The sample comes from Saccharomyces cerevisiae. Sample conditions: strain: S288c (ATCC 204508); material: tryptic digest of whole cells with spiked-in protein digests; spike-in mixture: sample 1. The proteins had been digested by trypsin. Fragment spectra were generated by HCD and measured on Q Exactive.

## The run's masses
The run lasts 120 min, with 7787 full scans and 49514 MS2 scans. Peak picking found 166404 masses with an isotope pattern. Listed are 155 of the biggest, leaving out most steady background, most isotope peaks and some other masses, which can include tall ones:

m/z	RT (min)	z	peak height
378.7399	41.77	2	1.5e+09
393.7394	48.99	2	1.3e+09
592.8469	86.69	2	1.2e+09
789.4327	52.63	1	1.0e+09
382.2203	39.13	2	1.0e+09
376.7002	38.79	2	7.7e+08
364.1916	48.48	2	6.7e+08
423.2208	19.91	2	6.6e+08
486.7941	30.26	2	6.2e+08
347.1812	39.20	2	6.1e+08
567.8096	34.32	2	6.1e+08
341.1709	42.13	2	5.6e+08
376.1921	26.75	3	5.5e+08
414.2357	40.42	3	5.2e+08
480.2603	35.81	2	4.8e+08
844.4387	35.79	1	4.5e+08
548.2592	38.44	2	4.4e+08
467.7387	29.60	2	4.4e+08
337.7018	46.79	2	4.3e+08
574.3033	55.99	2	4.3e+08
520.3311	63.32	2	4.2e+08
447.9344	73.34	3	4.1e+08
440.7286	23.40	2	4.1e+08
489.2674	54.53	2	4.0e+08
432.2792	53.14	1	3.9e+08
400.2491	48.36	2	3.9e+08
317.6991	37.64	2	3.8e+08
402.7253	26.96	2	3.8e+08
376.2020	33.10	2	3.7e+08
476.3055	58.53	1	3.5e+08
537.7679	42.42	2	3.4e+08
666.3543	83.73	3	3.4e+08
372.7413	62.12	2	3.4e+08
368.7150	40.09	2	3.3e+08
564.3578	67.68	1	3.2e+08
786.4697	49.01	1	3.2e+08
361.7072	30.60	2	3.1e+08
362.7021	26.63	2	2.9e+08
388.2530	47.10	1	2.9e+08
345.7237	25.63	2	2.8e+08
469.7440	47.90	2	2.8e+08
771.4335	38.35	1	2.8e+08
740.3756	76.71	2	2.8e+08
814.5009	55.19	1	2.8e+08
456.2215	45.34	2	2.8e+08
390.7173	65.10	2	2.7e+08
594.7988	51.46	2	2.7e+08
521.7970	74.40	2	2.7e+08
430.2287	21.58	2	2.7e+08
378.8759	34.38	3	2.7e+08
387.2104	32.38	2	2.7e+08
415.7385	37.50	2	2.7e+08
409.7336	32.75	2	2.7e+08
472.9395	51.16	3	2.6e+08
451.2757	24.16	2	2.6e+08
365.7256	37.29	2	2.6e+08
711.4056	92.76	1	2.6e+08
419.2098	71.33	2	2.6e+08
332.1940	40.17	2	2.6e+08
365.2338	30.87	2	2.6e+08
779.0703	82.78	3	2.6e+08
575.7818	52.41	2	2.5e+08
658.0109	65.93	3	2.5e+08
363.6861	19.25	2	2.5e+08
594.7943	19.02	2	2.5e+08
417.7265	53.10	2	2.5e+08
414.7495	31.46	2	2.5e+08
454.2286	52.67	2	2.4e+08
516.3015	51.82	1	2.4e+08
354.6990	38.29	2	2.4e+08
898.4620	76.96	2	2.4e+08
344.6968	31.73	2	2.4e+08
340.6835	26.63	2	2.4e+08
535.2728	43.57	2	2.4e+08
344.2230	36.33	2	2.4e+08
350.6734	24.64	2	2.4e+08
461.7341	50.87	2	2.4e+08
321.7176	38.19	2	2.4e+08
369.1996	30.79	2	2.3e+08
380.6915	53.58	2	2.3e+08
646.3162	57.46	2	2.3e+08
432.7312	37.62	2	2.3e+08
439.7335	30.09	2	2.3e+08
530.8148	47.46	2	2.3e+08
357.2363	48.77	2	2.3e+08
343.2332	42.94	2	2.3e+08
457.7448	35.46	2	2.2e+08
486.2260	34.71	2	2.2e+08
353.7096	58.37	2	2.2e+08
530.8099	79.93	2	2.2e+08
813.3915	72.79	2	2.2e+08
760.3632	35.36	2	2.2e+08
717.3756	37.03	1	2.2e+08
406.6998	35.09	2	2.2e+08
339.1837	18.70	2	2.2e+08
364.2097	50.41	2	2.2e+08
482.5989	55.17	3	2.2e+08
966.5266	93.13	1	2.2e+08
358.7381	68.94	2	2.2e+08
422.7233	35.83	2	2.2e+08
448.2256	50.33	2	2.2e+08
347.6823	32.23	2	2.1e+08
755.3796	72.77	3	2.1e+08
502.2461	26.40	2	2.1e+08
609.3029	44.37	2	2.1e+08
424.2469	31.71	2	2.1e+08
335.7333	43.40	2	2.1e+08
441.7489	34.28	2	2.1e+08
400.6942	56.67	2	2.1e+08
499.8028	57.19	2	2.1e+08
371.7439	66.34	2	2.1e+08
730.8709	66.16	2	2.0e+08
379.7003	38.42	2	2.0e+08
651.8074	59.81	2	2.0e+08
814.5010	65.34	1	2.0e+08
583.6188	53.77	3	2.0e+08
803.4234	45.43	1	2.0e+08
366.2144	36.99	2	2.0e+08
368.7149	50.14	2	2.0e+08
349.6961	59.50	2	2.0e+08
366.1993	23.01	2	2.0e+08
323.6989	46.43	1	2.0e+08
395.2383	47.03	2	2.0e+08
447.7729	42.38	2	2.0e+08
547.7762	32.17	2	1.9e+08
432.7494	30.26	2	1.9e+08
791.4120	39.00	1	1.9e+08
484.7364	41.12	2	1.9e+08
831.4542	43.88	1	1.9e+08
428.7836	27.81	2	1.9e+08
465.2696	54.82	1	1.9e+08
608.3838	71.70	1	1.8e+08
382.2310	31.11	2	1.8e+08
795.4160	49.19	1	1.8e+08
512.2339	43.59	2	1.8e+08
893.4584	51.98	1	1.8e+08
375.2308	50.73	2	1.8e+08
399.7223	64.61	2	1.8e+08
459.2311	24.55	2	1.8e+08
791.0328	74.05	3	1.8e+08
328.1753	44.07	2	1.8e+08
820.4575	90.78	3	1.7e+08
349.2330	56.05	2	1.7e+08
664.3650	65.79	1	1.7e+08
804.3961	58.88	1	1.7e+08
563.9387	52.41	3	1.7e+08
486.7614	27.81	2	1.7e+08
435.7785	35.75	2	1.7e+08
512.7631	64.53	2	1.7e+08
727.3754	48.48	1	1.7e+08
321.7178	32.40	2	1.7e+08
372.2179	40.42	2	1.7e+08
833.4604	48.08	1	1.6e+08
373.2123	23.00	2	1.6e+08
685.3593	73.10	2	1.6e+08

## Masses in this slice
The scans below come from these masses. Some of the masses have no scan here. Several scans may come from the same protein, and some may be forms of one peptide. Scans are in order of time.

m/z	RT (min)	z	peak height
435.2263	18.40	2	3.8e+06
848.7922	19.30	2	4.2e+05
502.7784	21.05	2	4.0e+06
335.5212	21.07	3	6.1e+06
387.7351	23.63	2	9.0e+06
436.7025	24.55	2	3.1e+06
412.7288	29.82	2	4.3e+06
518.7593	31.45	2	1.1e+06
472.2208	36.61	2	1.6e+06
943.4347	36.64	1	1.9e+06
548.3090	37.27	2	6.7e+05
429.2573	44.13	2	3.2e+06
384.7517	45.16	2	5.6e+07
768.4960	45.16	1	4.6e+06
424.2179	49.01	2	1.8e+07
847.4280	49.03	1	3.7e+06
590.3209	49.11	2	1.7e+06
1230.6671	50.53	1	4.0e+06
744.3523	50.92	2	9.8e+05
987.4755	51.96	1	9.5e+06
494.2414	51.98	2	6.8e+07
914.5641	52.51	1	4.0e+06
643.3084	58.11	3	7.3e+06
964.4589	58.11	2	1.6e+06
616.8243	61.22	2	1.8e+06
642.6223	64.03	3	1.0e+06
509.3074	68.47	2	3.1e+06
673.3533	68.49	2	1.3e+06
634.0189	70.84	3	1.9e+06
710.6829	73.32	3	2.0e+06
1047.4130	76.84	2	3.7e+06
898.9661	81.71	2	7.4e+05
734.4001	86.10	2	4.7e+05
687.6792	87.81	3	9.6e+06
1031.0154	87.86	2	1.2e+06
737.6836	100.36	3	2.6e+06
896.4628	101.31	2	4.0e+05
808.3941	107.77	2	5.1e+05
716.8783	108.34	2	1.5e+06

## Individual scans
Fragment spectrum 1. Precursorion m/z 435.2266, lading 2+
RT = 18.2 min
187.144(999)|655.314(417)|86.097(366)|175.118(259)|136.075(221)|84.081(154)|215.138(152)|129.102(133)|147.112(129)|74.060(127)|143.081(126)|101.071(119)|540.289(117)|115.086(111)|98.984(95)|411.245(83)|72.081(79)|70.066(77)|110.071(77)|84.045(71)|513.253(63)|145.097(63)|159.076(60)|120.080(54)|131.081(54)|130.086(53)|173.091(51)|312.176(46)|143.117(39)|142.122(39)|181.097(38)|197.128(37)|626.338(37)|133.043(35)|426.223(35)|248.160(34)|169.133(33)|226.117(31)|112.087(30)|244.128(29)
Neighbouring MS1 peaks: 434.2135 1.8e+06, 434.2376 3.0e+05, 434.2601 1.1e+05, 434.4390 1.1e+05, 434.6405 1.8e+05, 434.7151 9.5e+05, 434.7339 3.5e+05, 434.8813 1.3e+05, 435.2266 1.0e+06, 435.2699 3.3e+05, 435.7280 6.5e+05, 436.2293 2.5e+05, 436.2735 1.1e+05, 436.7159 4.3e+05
Call: TIDEVHR (confidence 99%)
Ion assignments: imm(V) = 72.081 | a1 = 74.060 | imm(E-H2O) = 84.045 | imm(L/I) = 86.097 | imm(H) = 110.071 | imm(R-NH3) = 112.087 | y1 = 175.118 | a2 = 187.144 | b2-H2O = 197.128 | b2 = 215.138 | y2 = 312.176 | y3 = 411.245 | parent-H2O²⁺ = 426.223 | y4 = 540.289 | y5 = 655.314

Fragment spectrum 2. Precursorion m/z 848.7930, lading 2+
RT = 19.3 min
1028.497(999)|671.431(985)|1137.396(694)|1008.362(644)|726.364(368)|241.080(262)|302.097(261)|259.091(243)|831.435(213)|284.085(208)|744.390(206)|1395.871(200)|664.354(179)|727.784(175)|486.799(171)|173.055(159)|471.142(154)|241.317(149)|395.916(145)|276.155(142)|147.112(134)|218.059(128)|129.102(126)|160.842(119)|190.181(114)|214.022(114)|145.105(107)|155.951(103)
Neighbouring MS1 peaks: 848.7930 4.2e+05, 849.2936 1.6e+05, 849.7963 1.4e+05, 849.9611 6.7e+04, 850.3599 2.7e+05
Call: DGEEEEDEEDEDEK (confidence 90%)
Ion assignments: y1-H2O = 129.102 | y1 = 147.112 | b2 = 173.055 | y2 = 276.155 | b3-H2O = 284.085 | b3 = 302.097 | y8 = 1008.362 | y9 = 1137.396

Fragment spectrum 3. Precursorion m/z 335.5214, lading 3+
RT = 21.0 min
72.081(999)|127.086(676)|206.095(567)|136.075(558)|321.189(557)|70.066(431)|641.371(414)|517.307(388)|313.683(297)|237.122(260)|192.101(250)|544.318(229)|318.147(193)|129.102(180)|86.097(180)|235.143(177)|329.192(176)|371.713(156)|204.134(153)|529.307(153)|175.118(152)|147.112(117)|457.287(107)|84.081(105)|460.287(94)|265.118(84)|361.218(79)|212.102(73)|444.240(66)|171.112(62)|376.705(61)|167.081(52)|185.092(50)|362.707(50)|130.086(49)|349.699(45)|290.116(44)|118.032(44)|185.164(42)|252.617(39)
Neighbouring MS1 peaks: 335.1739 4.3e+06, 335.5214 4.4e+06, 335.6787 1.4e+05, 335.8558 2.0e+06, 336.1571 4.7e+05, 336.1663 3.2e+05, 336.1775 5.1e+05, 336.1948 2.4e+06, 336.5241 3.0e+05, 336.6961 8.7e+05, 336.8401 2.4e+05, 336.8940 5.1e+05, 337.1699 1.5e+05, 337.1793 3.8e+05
Call: VYTPSKGPR (confidence 99%)
Ion assignments: imm(P) = 70.066 | imm(V) = 72.081 | imm(K-NH3) = 84.081 | imm(Y) = 136.075 | internal-PS-H2O = 167.081 | y1 = 175.118 | internal-PS = 185.092 | a2 = 235.143 | internal-YT-CO = 237.122 | internal-YT = 265.118 | y6²⁺ = 321.189 | y3 = 329.192 | y7-H2O²⁺ = 362.707 | y7²⁺ = 371.713 | y8-H2O²⁺ = 444.240 | y4 = 457.287 | y5 = 544.318 | y6 = 641.371

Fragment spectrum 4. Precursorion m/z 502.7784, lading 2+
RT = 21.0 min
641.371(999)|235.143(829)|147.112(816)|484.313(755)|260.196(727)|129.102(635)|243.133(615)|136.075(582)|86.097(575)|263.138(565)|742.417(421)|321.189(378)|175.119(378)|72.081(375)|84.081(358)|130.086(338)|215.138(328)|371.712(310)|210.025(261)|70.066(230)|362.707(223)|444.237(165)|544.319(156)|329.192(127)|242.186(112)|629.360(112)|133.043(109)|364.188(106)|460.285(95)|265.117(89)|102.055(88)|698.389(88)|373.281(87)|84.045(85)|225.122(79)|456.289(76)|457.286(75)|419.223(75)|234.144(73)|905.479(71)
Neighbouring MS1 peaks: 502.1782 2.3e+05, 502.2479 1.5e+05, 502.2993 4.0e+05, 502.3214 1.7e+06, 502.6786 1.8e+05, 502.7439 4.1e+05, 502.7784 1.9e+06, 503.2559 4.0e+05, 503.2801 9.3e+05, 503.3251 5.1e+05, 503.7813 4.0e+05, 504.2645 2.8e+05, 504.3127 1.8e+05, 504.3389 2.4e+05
The same neutral mass as scan 3, in a different charge state and at about the same time. The peaks in common include that scan's y1, y3, y4, y5, y6, y6²⁺ and y7²⁺.
Call: VYTPSKGPR (confidence 99%)
Ion assignments: imm(P) = 70.066 | imm(V) = 72.081 | imm(K-NH3) = 84.081 | imm(Y) = 136.075 | y1 = 175.119 | a2 = 235.143 | b2 = 263.138 | internal-YT = 265.117 | y6²⁺ = 321.189 | y3 = 329.192 | y7-H2O²⁺ = 362.707 | b3 = 364.188 | y7²⁺ = 371.712 | y8-H2O²⁺ = 444.237 | y4 = 457.286 | y5 = 544.319 | y6 = 641.371 | y7 = 742.417 | y8 = 905.479

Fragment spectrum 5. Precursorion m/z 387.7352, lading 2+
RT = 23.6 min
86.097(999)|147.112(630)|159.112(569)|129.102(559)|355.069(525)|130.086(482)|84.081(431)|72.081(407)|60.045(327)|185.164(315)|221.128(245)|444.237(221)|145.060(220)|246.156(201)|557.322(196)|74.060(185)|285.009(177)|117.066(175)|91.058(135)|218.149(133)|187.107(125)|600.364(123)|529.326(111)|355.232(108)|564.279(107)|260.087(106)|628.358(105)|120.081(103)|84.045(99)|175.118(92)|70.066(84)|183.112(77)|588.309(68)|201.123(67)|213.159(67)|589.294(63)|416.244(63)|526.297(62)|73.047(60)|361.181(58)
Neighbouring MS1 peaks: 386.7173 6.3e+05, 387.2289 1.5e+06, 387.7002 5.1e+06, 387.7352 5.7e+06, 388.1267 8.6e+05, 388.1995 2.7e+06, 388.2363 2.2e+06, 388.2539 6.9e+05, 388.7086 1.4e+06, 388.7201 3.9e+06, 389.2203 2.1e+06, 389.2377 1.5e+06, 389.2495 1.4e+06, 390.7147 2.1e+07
Call: RGMVLAK (confidence 40%)
Ion assignments: imm(V) = 72.081 | imm(K-NH3) = 84.081 | imm(L/I) = 86.097 | y1-H2O = 129.102 | y1-NH3 = 130.086 | y1 = 147.112 | y2-NH3 = 201.123 | y2 = 218.149 | a4 = 416.244 | b4 = 444.237 | a5 = 529.326 | b5 = 557.322 | a6 = 600.364 | b6 = 628.358

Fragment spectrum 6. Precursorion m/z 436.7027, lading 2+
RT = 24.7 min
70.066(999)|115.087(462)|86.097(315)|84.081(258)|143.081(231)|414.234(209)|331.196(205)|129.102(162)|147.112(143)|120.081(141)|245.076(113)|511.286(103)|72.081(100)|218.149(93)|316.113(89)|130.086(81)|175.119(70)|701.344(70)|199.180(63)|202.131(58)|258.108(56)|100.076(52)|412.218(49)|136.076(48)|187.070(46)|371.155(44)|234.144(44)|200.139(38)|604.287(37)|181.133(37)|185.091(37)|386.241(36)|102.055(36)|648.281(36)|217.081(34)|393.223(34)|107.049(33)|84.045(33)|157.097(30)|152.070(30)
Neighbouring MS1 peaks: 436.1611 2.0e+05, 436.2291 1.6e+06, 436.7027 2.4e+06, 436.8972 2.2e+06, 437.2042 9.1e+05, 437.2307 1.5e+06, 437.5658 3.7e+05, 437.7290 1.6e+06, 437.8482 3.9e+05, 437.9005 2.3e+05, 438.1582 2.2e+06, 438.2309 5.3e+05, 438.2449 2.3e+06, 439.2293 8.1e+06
Call: not identified

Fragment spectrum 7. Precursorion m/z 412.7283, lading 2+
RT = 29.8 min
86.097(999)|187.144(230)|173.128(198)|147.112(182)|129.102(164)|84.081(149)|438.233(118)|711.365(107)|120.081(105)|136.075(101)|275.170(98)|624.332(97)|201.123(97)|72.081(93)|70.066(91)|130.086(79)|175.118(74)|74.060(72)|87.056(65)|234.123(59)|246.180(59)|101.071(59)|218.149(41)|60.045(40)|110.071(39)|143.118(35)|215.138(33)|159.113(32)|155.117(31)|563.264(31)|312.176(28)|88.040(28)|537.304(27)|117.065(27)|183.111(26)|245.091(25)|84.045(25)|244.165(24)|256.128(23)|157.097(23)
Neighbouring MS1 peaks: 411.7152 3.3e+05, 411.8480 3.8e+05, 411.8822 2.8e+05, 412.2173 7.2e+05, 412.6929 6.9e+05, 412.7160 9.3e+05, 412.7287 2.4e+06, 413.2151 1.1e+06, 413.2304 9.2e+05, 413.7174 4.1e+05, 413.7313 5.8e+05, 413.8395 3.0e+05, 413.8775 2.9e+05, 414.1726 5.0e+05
Call: LSSVYGAK (confidence 99%)
Ion assignments: imm(S) = 60.045 | imm(V) = 72.081 | imm(K-NH3) = 84.081 | imm(L/I) = 86.097 | y1-H2O = 129.102 | y1-NH3 = 130.086 | imm(Y) = 136.075 | y1 = 147.112 | a2 = 173.128 | b2-H2O = 183.111 | b2 = 201.123 | y2 = 218.149 | y3 = 275.170 | y4 = 438.233 | y5 = 537.304 | y6 = 624.332 | y7 = 711.365

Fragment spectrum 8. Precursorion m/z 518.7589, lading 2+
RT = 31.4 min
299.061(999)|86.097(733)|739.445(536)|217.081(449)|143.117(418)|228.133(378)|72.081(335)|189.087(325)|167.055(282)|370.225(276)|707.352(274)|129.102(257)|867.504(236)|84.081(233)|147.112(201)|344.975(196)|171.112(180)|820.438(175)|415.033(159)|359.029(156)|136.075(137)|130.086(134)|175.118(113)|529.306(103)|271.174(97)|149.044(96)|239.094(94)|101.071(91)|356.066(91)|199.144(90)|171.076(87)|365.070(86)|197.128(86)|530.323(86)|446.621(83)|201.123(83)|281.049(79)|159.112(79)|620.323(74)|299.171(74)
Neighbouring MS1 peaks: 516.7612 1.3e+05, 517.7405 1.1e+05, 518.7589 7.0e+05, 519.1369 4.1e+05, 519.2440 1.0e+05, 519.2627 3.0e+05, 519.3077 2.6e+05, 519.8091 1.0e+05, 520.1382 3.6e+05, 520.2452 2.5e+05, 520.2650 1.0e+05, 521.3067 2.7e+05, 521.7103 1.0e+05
Call: SEISGDSTLK (confidence 85%)
Ion assignments: imm(K-NH3) = 84.081 | imm(L/I) = 86.097 | y1-H2O = 129.102 | y1-NH3 = 130.086 | y1 = 147.112 | a2 = 189.087 | b2 = 217.081 | y6 = 620.323 | y7 = 707.352 | y8 = 820.438

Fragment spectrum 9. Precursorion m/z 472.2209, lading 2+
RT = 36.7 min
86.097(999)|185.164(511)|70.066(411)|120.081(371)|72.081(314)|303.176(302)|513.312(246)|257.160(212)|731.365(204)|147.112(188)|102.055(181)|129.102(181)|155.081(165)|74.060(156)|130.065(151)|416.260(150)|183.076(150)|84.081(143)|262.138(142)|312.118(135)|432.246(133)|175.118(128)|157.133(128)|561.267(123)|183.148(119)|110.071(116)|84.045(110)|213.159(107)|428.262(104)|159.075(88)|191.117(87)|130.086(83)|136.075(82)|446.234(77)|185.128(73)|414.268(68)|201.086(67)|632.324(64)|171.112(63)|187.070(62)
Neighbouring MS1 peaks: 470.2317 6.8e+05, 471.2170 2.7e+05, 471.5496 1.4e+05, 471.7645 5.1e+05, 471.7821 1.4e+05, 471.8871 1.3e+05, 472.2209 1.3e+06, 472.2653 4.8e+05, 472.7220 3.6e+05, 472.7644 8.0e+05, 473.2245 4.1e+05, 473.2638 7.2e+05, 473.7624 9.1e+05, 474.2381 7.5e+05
Call: [-17.0265]-QAEAEGLDK (confidence 99%)
Ion assignments: a1 = 84.045 | imm(K-NH3) = 84.081 | imm(L/I) = 86.097 | imm(E) = 102.055 | y1-H2O = 129.102 | y1-NH3 = 130.086 | y1 = 147.112 | a2 = 155.081 | b2 = 183.076 | y2 = 262.138 | b3 = 312.118 | y4 = 432.246 | y6 = 632.324

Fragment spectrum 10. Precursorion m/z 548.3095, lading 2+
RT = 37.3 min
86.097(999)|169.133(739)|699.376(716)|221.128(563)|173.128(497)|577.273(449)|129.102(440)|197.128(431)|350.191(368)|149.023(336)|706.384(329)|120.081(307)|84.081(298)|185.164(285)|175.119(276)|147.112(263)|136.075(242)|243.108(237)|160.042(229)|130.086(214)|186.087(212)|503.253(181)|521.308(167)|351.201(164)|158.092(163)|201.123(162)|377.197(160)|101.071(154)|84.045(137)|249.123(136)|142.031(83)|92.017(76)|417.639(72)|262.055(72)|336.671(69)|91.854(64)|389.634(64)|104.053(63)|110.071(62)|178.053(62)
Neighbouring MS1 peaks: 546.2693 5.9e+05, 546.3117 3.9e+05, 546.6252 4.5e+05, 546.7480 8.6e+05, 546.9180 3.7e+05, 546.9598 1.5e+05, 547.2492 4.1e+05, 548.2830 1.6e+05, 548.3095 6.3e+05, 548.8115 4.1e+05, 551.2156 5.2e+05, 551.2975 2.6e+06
Call: TVPVPVNNQK (confidence 70%)
Ion assignments: imm(Q-NH3) = 84.045 | imm(K-NH3) = 84.081 | imm(Q) = 101.071 | y1-H2O = 129.102 | y1-NH3 = 130.086 | y1 = 147.112 | a2 = 173.128 | b2 = 201.123 | y6²⁺ = 350.191 | y4 = 503.253 | y6 = 699.376

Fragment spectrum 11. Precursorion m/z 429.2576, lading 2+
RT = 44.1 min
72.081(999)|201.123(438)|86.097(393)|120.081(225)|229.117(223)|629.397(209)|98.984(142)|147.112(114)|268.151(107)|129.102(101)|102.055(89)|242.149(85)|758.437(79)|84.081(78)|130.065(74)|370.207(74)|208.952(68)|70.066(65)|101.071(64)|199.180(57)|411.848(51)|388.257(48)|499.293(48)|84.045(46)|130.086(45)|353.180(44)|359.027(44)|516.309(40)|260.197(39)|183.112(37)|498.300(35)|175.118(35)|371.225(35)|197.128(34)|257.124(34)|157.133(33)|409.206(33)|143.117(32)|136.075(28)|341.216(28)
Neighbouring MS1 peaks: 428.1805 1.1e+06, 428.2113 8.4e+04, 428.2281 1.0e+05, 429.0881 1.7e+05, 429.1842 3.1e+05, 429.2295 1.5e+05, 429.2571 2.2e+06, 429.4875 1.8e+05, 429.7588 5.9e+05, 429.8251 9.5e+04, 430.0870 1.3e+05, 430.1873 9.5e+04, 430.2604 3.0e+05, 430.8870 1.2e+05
Call: VELQQLK (confidence 99%)
Ion assignments: imm(V) = 72.081 | imm(E-H2O) = 84.045 | imm(K-NH3) = 84.081 | imm(L/I) = 86.097 | imm(Q) = 101.071 | imm(E) = 102.055 | y1-H2O = 129.102 | y1-NH3 = 130.086 | y1 = 147.112 | a2 = 201.123 | b2 = 229.117 | internal-LQ = 242.149 | internal-QQ = 257.124 | y2 = 260.197 | internal-LQQ = 370.207 | y3-NH3 = 371.225 | y3 = 388.257 | y4-H2O = 498.300 | y4 = 516.309 | y5 = 629.397 | y6 = 758.437

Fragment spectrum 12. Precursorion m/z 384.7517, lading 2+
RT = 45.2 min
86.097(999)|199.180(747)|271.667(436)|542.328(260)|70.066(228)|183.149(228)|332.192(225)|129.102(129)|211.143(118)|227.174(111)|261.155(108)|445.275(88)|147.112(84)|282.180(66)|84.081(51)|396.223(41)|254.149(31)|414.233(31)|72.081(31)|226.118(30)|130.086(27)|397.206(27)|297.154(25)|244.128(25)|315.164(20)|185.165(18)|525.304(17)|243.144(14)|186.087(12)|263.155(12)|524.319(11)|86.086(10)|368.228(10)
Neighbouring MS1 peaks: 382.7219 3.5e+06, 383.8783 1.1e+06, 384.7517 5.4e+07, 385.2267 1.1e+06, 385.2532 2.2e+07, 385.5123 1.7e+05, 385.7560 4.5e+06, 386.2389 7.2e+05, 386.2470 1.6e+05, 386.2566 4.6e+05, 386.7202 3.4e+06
Call: LIPIANK (confidence 99%)
Ion assignments: imm(P) = 70.066 | imm(K-NH3) = 84.081 | imm(L/I) = 86.097 | y1-H2O = 129.102 | y1-NH3 = 130.086 | y1 = 147.112 | internal-IP-CO = 183.149 | internal-AN = 186.087 | a2 = 199.180 | internal-IP = 211.143 | b2 = 227.174 | y2-H2O = 243.144 | y2-NH3 = 244.128 | y2 = 261.155 | y5-NH3²⁺ = 263.155 | y5²⁺ = 271.667 | internal-PIA = 282.180 | y3-NH3 = 315.164 | y3 = 332.192 | internal-PIAN = 396.223 | y4 = 445.275 | y5-NH3 = 525.304 | y5 = 542.328

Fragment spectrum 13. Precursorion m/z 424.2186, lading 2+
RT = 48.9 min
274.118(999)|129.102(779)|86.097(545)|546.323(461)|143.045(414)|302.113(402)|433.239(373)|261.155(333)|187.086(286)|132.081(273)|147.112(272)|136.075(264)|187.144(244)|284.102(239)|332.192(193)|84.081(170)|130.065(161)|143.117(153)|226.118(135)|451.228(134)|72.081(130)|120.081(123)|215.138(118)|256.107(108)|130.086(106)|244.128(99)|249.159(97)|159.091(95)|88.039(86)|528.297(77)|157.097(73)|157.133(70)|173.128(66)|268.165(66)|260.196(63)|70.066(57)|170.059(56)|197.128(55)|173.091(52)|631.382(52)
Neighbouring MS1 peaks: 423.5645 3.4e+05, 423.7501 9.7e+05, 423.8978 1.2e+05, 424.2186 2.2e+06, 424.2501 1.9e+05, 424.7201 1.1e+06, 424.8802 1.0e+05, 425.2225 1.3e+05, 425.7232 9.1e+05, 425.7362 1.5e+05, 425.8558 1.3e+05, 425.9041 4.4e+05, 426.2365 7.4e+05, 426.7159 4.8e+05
Call: DWLTANK (confidence 99%)
Ion assignments: imm(K-NH3) = 84.081 | imm(L/I) = 86.097 | a1 = 88.039 | y1-H2O = 129.102 | y1-NH3 = 130.086 | y1 = 147.112 | imm(W) = 159.091 | internal-TA = 173.091 | internal-LT-CO = 187.144 | internal-LT-H2O = 197.128 | internal-LT = 215.138 | y2-NH3 = 244.128 | y2 = 261.155 | a2 = 274.118 | b2-H2O = 284.102 | b2 = 302.113 | y3 = 332.192 | y4 = 433.239 | y5 = 546.323

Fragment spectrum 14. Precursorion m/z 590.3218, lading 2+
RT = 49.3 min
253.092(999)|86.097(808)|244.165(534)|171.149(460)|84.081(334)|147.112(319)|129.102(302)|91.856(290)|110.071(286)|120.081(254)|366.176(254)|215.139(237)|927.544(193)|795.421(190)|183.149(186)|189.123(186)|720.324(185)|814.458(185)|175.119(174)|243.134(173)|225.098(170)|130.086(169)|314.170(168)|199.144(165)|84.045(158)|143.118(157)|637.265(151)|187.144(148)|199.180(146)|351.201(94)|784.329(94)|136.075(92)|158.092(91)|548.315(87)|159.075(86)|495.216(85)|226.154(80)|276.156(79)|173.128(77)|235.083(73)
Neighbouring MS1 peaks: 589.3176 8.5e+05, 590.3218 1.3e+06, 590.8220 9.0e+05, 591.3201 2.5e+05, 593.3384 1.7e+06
Call: DHIEVTQLPK (confidence 99%)
Ion assignments: imm(E-H2O) = 84.045 | imm(K-NH3) = 84.081 | imm(L/I) = 86.097 | imm(H) = 110.071 | y1-H2O = 129.102 | y1-NH3 = 130.086 | y1 = 147.112 | internal-IE-CO = 215.139 | a2 = 225.098 | y2-H2O = 226.154 | b2-H2O = 235.083 | internal-IE = 243.134 | y2 = 244.165 | b2 = 253.092 | b3 = 366.176 | b4 = 495.216 | y7 = 814.458 | y8 = 927.544

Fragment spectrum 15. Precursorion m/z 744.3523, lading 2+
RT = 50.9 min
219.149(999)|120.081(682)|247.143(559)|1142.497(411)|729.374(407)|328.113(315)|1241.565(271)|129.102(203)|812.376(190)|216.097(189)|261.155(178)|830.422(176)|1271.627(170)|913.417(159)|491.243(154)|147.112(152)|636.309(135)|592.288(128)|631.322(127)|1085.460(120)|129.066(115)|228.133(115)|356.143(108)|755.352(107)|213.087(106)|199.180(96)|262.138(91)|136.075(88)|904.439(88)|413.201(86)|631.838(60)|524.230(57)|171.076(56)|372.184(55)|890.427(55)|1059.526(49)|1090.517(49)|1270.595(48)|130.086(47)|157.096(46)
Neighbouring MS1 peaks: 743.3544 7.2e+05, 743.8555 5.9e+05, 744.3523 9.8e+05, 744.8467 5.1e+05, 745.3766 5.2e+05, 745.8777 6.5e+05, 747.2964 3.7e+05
Call: FVVGGDTGYTTQDK (confidence 99%)
Ion assignments: imm(F) = 120.081 | y1-H2O = 129.102 | y1-NH3 = 130.086 | imm(Y) = 136.075 | y1 = 147.112 | internal-VG = 157.096 | a2 = 219.149 | b2 = 247.143 | y2 = 262.138 | y3-H2O = 372.184 | y4 = 491.243 | y5 = 592.288 | y6 = 755.352 | y7 = 812.376 | y8 = 913.417 | y10 = 1085.460 | y11 = 1142.497 | y12 = 1241.565

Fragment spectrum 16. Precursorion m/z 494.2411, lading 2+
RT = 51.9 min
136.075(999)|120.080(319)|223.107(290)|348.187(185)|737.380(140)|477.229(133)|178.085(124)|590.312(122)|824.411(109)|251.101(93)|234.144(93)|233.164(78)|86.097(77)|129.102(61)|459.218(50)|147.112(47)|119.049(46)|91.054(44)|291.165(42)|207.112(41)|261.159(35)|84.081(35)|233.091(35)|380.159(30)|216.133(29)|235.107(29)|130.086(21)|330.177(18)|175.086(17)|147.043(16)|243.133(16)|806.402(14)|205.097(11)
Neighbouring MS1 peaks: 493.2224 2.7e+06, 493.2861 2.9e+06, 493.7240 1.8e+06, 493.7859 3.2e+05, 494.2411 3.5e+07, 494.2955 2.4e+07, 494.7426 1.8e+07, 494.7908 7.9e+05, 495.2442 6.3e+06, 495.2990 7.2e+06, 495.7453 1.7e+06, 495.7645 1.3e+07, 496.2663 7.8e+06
Call: YSFLEGGSK (confidence 99%)
Ion assignments: imm(K-NH3) = 84.081 | imm(L/I) = 86.097 | imm(F) = 120.080 | y1-H2O = 129.102 | y1-NH3 = 130.086 | imm(Y) = 136.075 | y1 = 147.112 | internal-SF-CO = 207.112 | y2-H2O = 216.133 | a2 = 223.107 | b2-H2O = 233.091 | internal-FL-CO = 233.164 | y2 = 234.144 | internal-SF = 235.107 | internal-LE = 243.133 | b2 = 251.101 | internal-FL = 261.159 | y3 = 291.165 | y4-H2O = 330.177 | y4 = 348.187 | b3-H2O = 380.159 | y5-H2O = 459.218 | y5 = 477.229 | y6 = 590.312 | y7 = 737.380 | y8-H2O = 806.402 | y8 = 824.411

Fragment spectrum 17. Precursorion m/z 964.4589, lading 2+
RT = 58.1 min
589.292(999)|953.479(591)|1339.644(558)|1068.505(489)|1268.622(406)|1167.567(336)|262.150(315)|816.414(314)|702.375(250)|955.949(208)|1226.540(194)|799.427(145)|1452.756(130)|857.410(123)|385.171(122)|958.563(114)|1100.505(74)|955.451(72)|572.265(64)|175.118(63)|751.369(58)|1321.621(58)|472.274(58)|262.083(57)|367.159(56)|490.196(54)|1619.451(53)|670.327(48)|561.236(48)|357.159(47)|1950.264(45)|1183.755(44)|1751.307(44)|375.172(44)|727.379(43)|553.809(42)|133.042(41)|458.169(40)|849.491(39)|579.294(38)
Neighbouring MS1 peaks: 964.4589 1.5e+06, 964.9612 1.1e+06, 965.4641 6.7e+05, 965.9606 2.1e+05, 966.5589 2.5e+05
Call: VDC[+57.0215]TLATVDHNIPTESR (confidence 99%)
Ion assignments: imm(C(cam)) = 133.042 | y1 = 175.118 | internal-C[+57.0215]T = 262.083 | y2 = 262.150 | internal-C[+57.0215]TL-H2O = 357.159 | internal-C[+57.0215]TL = 375.172 | b4-H2O = 458.169 | internal-DC[+57.0215]TL = 490.196 | y5-NH3 = 572.265 | y5 = 589.292 | b12²⁺ = 670.327 | y6 = 702.375 | y7 = 816.414 | y15²⁺ = 857.410 | y8 = 953.479 | parent-H2O²⁺ = 955.451 | parent-NH3²⁺ = 955.949 | y9 = 1068.505 | y10 = 1167.567 | b11 = 1226.540 | y11 = 1268.622 | b12-H2O = 1321.621 | b12 = 1339.644 | y13 = 1452.756

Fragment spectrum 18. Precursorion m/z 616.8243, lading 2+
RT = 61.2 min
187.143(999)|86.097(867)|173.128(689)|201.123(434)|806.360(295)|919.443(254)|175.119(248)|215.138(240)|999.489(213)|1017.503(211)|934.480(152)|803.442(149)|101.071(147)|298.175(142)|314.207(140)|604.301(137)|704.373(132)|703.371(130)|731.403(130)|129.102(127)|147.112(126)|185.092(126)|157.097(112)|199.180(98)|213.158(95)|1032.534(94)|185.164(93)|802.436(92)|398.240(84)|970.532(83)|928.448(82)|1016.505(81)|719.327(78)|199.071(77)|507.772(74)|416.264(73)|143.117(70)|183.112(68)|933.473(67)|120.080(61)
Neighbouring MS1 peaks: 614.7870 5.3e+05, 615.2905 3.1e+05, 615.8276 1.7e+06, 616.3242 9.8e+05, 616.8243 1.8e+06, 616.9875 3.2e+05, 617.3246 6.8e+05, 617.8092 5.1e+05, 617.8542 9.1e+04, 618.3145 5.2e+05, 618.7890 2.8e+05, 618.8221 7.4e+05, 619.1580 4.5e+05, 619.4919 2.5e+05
Call: SLILSDSNIDR (confidence 99%)
Ion assignments: imm(L/I) = 86.097 | a2 = 173.128 | y1 = 175.119 | b2-H2O = 183.112 | b2 = 201.123 | b3 = 314.207 | y5 = 604.301 | y6 = 719.327 | y7 = 806.360 | y8 = 919.443 | y9 = 1032.534

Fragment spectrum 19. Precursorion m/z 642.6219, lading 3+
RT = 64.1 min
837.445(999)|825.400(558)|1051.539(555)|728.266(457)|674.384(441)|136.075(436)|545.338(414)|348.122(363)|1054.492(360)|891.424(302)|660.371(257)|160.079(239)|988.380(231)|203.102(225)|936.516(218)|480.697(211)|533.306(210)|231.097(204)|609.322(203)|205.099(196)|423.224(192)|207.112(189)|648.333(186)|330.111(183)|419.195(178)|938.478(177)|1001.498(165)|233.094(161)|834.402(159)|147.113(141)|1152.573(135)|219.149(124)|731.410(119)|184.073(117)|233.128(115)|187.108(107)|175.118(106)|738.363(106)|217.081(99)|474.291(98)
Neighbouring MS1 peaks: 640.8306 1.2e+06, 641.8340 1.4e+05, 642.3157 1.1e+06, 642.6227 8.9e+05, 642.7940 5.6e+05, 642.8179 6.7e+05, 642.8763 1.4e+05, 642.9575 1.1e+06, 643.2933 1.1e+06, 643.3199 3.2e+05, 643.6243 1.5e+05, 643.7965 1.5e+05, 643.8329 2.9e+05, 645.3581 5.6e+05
Call: VTDHDC[+57.0215]PYISESVFEK (confidence 90%)
Ion assignments: imm(Y) = 136.075 | y1 = 147.113 | y3 = 423.224 | y5 = 609.322 | b6 = 728.266 | y6 = 738.363 | y7 = 825.400 | y8 = 938.478 | b8 = 988.380

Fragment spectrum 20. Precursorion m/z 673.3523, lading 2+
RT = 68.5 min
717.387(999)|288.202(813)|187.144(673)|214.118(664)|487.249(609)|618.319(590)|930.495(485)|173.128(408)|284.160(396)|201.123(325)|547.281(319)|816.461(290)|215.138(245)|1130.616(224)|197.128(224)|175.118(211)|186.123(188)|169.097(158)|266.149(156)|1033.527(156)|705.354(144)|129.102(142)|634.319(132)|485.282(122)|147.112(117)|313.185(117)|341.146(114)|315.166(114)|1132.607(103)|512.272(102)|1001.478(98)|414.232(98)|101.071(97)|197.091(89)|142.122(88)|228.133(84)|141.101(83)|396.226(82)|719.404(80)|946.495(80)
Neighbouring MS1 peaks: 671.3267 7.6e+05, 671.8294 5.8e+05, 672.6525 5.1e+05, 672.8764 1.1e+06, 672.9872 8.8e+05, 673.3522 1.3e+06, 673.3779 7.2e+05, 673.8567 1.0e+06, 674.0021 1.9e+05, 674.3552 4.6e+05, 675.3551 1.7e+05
Call: VNVSLQAFPGADK (confidence 90%)
Ion assignments: imm(Q) = 101.071 | y1-H2O = 129.102 | y1 = 147.112 | a2 = 186.123 | b2-NH3 = 197.091 | b2 = 214.118 | b3 = 313.185 | y3-H2O = 315.166 | internal-PGAD = 341.146 | internal-NVSL = 414.232 | y5 = 487.249 | y6 = 634.319 | y7 = 705.354 | y9 = 946.495 | y10 = 1033.527

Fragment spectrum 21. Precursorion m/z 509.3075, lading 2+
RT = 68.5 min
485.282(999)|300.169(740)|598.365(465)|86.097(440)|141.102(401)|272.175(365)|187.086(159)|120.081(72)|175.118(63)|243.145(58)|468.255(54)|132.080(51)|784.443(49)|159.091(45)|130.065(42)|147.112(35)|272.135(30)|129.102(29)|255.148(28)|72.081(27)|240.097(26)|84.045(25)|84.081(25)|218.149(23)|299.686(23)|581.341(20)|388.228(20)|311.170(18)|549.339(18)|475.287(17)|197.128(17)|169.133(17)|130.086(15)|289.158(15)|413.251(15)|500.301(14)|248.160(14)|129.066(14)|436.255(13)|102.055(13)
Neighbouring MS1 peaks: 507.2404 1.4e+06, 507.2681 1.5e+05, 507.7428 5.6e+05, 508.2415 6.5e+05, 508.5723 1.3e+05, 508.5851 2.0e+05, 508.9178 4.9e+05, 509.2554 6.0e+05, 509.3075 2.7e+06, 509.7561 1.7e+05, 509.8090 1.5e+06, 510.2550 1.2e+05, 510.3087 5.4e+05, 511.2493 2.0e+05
Call: QQVLLFAAK (confidence 98%)
Ion assignments: imm(V) = 72.081 | imm(Q-NH3) = 84.045 | imm(K-NH3) = 84.081 | imm(L/I) = 86.097 | imm(F) = 120.081 | y1-H2O = 129.102 | y1-NH3 = 130.086 | y1 = 147.112 | y2 = 218.149 | b2-NH3 = 240.097 | y4 = 436.255 | parent-H2O²⁺ = 500.301 | y5 = 549.339

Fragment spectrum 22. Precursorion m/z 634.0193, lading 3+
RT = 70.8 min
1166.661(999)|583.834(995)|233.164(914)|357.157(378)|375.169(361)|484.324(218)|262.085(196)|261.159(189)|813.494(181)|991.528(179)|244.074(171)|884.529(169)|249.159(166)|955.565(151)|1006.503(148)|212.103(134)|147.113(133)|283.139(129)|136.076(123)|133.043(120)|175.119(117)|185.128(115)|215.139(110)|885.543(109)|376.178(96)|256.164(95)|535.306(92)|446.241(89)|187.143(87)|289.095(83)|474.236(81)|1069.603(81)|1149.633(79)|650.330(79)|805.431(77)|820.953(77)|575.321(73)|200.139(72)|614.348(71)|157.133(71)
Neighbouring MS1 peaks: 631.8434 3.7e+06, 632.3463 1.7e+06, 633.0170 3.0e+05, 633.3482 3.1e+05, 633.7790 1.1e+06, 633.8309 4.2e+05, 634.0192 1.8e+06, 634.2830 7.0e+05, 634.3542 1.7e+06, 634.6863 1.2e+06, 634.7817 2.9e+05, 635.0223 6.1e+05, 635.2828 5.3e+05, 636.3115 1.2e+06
Call: FIC[+57.0215]TLVPNAASNKPLVR (confidence 99%)
Ion assignments: imm(C(cam)) = 133.043 | y1 = 175.119 | internal-TL-CO = 187.143 | internal-PN = 212.103 | internal-TL = 215.139 | a2 = 233.164 | internal-C[+57.0215]T-H2O = 244.074 | b2 = 261.159 | internal-C[+57.0215]T = 262.085 | internal-PNA = 283.139 | internal-IC[+57.0215]T-H2O = 357.157 | internal-IC[+57.0215]T = 375.169 | internal-C[+57.0215]TLV = 474.236 | y4 = 484.324 | y10²⁺ = 535.306 | y11-NH3²⁺ = 575.321 | y11²⁺ = 583.834 | b15-NH3²⁺ = 805.431 | y7 = 813.494 | y8 = 884.529 | y9 = 955.565 | y10 = 1069.603 | y11-NH3 = 1149.633 | y11 = 1166.661

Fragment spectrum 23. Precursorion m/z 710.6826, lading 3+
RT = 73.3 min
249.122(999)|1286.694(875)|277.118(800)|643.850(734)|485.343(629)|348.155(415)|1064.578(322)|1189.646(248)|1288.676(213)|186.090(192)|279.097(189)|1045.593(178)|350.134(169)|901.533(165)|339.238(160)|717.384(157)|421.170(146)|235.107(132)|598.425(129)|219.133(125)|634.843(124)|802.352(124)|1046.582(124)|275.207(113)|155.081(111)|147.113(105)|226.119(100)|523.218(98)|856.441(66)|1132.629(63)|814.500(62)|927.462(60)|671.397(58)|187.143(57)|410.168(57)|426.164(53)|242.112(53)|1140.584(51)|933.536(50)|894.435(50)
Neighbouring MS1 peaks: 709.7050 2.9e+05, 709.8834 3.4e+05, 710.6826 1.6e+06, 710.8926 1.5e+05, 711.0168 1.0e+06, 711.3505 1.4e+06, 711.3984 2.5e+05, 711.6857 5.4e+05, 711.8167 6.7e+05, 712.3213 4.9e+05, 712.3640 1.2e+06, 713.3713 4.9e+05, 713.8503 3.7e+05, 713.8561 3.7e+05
Call: FEAAYDFPGSGSSSELPLKK (confidence 99%)
Ion assignments: y1 = 147.113 | internal-PG = 155.081 | internal-AY = 235.107 | internal-PGS = 242.112 | a2 = 249.122 | y2 = 275.207 | b2 = 277.118 | internal-YD = 279.097 | internal-PLK = 339.238 | b3 = 348.155 | internal-AYD = 350.134 | internal-AAYD = 421.170 | internal-YDF = 426.164 | y4 = 485.343 | internal-YDFP = 523.218 | y5 = 598.425 | y13-H2O²⁺ = 634.843 | y13²⁺ = 643.850 | y14²⁺ = 717.384 | y7 = 814.500 | y8 = 901.533 | y18²⁺ = 927.462 | y10 = 1045.593 | y11 = 1132.629 | y12 = 1189.646 | y13 = 1286.694

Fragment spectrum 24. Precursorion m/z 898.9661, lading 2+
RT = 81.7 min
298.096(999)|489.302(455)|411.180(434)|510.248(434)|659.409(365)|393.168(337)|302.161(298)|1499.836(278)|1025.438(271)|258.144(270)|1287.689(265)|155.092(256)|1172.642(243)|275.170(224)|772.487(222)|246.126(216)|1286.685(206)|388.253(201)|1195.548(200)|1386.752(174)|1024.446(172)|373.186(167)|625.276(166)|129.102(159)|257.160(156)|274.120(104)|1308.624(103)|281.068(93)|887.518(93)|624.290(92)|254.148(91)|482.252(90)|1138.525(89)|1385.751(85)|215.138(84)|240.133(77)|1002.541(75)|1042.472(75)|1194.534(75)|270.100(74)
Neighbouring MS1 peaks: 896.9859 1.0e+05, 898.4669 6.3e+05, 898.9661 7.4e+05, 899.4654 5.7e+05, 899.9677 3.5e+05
Call: HC[+57.0215]LVN[+0.9840]GLDDIGITLQK (confidence 98%)
Ion assignments: y1-H2O = 129.102 | internal-IT = 215.138 | internal-C[+57.0215]L-CO = 246.126 | y2-H2O = 257.160 | y2-NH3 = 258.144 | a2 = 270.100 | internal-C[+57.0215]L = 274.120 | y2 = 275.170 | b2 = 298.096 | y3 = 388.253 | b3-H2O = 393.168 | b3 = 411.180 | a4 = 482.252 | y4 = 489.302 | b4 = 510.248 | b5 = 625.276 | y6 = 659.409 | y7 = 772.487 | y8 = 887.518 | y9 = 1002.541 | b9 = 1025.438 | b10 = 1138.525 | y11 = 1172.642 | b11 = 1195.548 | y12 = 1287.689 | b12 = 1308.624 | y13 = 1386.752 | y14 = 1499.836

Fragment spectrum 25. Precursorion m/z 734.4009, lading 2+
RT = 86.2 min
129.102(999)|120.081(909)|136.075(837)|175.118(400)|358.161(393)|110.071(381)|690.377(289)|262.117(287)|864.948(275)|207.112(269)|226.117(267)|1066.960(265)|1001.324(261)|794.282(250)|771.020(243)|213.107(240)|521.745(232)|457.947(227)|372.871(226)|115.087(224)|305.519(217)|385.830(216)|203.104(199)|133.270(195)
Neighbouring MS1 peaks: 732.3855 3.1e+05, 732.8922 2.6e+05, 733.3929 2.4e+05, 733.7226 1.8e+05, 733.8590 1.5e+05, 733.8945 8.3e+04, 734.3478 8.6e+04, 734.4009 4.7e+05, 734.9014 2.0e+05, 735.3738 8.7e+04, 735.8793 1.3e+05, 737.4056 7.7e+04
Call: no confident match

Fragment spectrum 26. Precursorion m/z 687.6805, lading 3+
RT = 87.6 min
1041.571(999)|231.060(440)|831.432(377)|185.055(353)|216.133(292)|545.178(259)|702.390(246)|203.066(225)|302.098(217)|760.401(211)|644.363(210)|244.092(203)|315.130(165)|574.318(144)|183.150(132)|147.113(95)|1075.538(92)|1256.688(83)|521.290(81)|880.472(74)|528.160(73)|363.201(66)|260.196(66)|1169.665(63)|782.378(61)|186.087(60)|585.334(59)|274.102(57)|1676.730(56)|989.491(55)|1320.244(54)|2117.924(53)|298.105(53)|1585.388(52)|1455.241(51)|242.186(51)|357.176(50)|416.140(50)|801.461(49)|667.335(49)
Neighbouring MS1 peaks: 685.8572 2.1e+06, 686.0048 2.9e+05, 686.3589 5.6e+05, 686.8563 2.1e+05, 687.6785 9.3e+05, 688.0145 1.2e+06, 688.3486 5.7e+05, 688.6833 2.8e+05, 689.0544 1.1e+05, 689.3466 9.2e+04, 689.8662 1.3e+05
Call: DDANEIFSKPIAWNEALK (confidence 99%)
Ion assignments: y1 = 147.113 | internal-AN = 186.087 | a2 = 203.066 | internal-SK = 216.133 | b2 = 231.060 | y2-H2O = 242.186 | internal-NE = 244.092 | y2 = 260.196 | a3 = 274.102 | b3 = 302.098 | internal-ANE = 315.130 | internal-NEI = 357.176 | internal-FSK = 363.201 | b4 = 416.140 | y9²⁺ = 521.290 | b5-NH3 = 528.160 | b5 = 545.178 | y5 = 574.318 | y10²⁺ = 585.334 | y12²⁺ = 702.390 | y6 = 760.401 | y7 = 831.432 | y15²⁺ = 880.472 | y9 = 1041.571 | y10 = 1169.665 | y11 = 1256.688

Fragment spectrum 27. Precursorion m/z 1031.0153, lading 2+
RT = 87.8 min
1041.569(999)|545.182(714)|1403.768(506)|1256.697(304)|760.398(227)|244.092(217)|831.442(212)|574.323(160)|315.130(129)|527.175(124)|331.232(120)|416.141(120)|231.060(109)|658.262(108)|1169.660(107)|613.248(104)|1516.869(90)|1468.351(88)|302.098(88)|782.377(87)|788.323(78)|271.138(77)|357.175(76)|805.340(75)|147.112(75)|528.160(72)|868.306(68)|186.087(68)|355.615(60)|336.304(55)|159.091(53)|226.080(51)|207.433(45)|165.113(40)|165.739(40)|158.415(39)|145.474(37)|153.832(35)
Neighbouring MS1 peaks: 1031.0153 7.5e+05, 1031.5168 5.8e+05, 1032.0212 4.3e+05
The same neutral mass as scan 26, in a different charge state and at about the same time. The peaks in common include that scan's b5, y1, y5, y6, y7, y9, y10 and y11.
Call: DDANEIFSKPIAWNEALK (confidence 99%)
Ion assignments: y1 = 147.112 | imm(W) = 159.091 | internal-AN = 186.087 | internal-NE-H2O = 226.080 | b2 = 231.060 | internal-NE = 244.092 | b3 = 302.098 | internal-ANE = 315.130 | y3 = 331.232 | internal-NEI = 357.175 | b4 = 416.141 | b5-H2O = 527.175 | b5-NH3 = 528.160 | b5 = 545.182 | y5 = 574.323 | b6 = 658.262 | y6 = 760.398 | b7 = 805.340 | y7 = 831.442 | y9 = 1041.569 | y10 = 1169.660 | y11 = 1256.697 | y12 = 1403.768 | y13 = 1516.869

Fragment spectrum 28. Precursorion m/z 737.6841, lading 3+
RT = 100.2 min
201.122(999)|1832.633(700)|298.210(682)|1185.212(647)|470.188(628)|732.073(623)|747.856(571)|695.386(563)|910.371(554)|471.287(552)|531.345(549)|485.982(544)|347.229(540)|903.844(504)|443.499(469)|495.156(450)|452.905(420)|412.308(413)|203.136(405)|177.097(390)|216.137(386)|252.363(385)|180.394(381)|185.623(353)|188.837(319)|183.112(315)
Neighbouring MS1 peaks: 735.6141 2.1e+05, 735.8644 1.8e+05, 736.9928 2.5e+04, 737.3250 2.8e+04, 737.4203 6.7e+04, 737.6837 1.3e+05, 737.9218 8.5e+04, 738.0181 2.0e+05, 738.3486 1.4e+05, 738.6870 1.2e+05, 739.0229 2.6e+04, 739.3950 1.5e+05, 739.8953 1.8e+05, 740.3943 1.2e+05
Call: none found

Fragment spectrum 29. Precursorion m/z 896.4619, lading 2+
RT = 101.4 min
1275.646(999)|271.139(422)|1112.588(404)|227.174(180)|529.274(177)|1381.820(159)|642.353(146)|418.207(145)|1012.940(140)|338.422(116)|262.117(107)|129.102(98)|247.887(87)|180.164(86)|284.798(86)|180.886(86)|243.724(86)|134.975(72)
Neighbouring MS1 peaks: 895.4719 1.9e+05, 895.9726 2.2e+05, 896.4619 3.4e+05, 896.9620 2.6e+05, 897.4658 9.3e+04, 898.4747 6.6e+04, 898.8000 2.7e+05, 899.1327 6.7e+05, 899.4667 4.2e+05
Call: GVNFVYGNWLIEGAPR (confidence 90%)
Ion assignments: a2 = 129.102 | internal-LI = 227.174 | internal-NF = 262.117 | b3 = 271.139 | b4 = 418.207 | y5 = 529.274 | y6 = 642.353 | y10 = 1112.588 | y11 = 1275.646

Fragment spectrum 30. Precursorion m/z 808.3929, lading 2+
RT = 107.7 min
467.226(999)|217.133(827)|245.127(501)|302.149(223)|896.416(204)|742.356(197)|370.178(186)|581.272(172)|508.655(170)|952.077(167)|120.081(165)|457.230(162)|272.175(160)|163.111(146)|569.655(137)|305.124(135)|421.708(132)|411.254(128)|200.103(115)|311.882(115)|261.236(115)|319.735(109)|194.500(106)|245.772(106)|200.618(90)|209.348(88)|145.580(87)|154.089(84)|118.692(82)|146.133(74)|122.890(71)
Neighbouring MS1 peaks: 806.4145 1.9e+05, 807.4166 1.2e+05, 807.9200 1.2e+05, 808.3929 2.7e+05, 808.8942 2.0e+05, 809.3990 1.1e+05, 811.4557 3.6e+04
Call: no reliable match

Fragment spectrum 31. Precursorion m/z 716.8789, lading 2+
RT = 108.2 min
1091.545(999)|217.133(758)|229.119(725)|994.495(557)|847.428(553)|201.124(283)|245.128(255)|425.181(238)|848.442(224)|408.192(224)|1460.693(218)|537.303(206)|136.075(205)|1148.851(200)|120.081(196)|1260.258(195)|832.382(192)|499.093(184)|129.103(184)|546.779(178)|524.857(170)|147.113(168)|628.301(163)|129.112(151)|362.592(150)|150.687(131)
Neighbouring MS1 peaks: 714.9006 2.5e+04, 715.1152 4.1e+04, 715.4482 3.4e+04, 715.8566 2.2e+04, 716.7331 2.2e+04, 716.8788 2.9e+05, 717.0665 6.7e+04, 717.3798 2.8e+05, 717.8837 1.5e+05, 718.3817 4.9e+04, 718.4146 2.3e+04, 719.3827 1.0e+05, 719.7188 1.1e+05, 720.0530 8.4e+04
Call: LDIPFYFNYIK (confidence 99%)
Ion assignments: imm(F) = 120.081 | y1-H2O = 129.103 | imm(Y) = 136.075 | y1 = 147.113 | a2 = 201.124 | internal-PF-CO = 217.133 | b2 = 229.119 | internal-PF = 245.128 | internal-PFY = 408.192 | internal-YFN = 425.181 | y4 = 537.303 | y6 = 847.428 | y7 = 994.495 | y8 = 1091.545

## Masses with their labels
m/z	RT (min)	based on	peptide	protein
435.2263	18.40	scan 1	TIDEVHR	LYS9
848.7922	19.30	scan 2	DGEEEEDEEDEDEK	SNF7
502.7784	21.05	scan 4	VYTPSKGPR	LEU1
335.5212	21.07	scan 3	VYTPSKGPR	LEU1
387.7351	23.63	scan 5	RGMVLAK (only a guess)	-
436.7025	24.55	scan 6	unassigned	-
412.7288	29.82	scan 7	LSSVYGAK	REH1
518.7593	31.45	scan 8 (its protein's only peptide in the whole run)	SEISGDSTLK	RTS2 (rests on one peptide)
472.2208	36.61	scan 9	[-17.0265]-QAEAEGLDK	LEU1
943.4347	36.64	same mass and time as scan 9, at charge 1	[-17.0265]-QAEAEGLDK	LEU1
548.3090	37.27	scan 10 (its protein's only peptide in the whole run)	TVPVPVNNQK (uncertain)	BCK1, if the peptide is right (rests on one peptide)
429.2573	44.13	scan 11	VELQQLK	BDF1 (or a close relative)
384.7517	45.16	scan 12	LIPIANK	LEU1
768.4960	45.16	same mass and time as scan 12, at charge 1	LIPIANK	LEU1
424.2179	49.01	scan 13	DWLTANK	ADE1
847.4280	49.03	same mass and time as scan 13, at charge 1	DWLTANK	ADE1
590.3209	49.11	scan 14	DHIEVTQLPK	DSL1
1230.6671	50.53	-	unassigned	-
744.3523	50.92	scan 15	FVVGGDTGYTTQDK	VRP1
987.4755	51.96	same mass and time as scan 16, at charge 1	YSFLEGGSK	LEU1
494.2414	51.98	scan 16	YSFLEGGSK	LEU1
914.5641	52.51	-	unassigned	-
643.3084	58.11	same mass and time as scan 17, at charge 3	VDC[+57.0215]TLATVDHNIPTESR	LEU1
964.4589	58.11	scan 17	VDC[+57.0215]TLATVDHNIPTESR	LEU1
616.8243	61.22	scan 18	SLILSDSNIDR	COQ8
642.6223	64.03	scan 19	VTDHDC[+57.0215]PYISESVFEK	TRM3
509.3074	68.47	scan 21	QQVLLFAAK	MRPL6
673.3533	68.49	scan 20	VNVSLQAFPGADK	MYO3
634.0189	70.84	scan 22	FIC[+57.0215]TLVPNAASNKPLVR	TRM3
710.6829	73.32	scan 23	FEAAYDFPGSGSSSELPLKK	MYO3
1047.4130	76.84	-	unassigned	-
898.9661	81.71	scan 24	HC[+57.0215]LVN[+0.9840]GLDDIGITLQK	LEU1
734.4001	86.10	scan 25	unassigned	-
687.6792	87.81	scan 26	DDANEIFSKPIAWNEALK	LYS9
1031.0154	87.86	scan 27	DDANEIFSKPIAWNEALK	LYS9
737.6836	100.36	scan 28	unassigned	-
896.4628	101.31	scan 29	GVNFVYGNWLIEGAPR	GSY1
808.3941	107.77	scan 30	unassigned	-
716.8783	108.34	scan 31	LDIPFYFNYIK	BDF1

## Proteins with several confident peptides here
- Scans 1, 26 and 27: 2 peptides of Saccharopine dehydrogenase [NADP(+), L-glutamate-forming] (LYS9, P38999). These scans cover residues 136-142 and 265-282 of its 446 residues.
- Scans 3, 4, 9, 12, 16, 17 and 24: 6 peptides of 3-isopropylmalate dehydratase (LEU1, P07264). These scans cover residues 2-10, 61-77, 399-407, 678-684, 717-732 and 747-755 of its 779 residues.
- Scans 11 and 31: 2 peptides of Bromodomain-containing factor 1 (BDF1, P35817). These scans cover residues 182-192 and 473-479 of its 686 residues. 1 of the peptides could also come from a close relative.
- Scans 19 and 22: 2 peptides of tRNA (guanosine(18)-2'-O)-methyltransferase (TRM3, Q07527). These scans cover residues 1117-1133 and 1203-1218 of its 1436 residues.
- Scans 20 and 23: 2 peptides of Myosin-3 (MYO3, P36006). These scans cover residues 391-403 and 1125-1144 of its 1272 residues.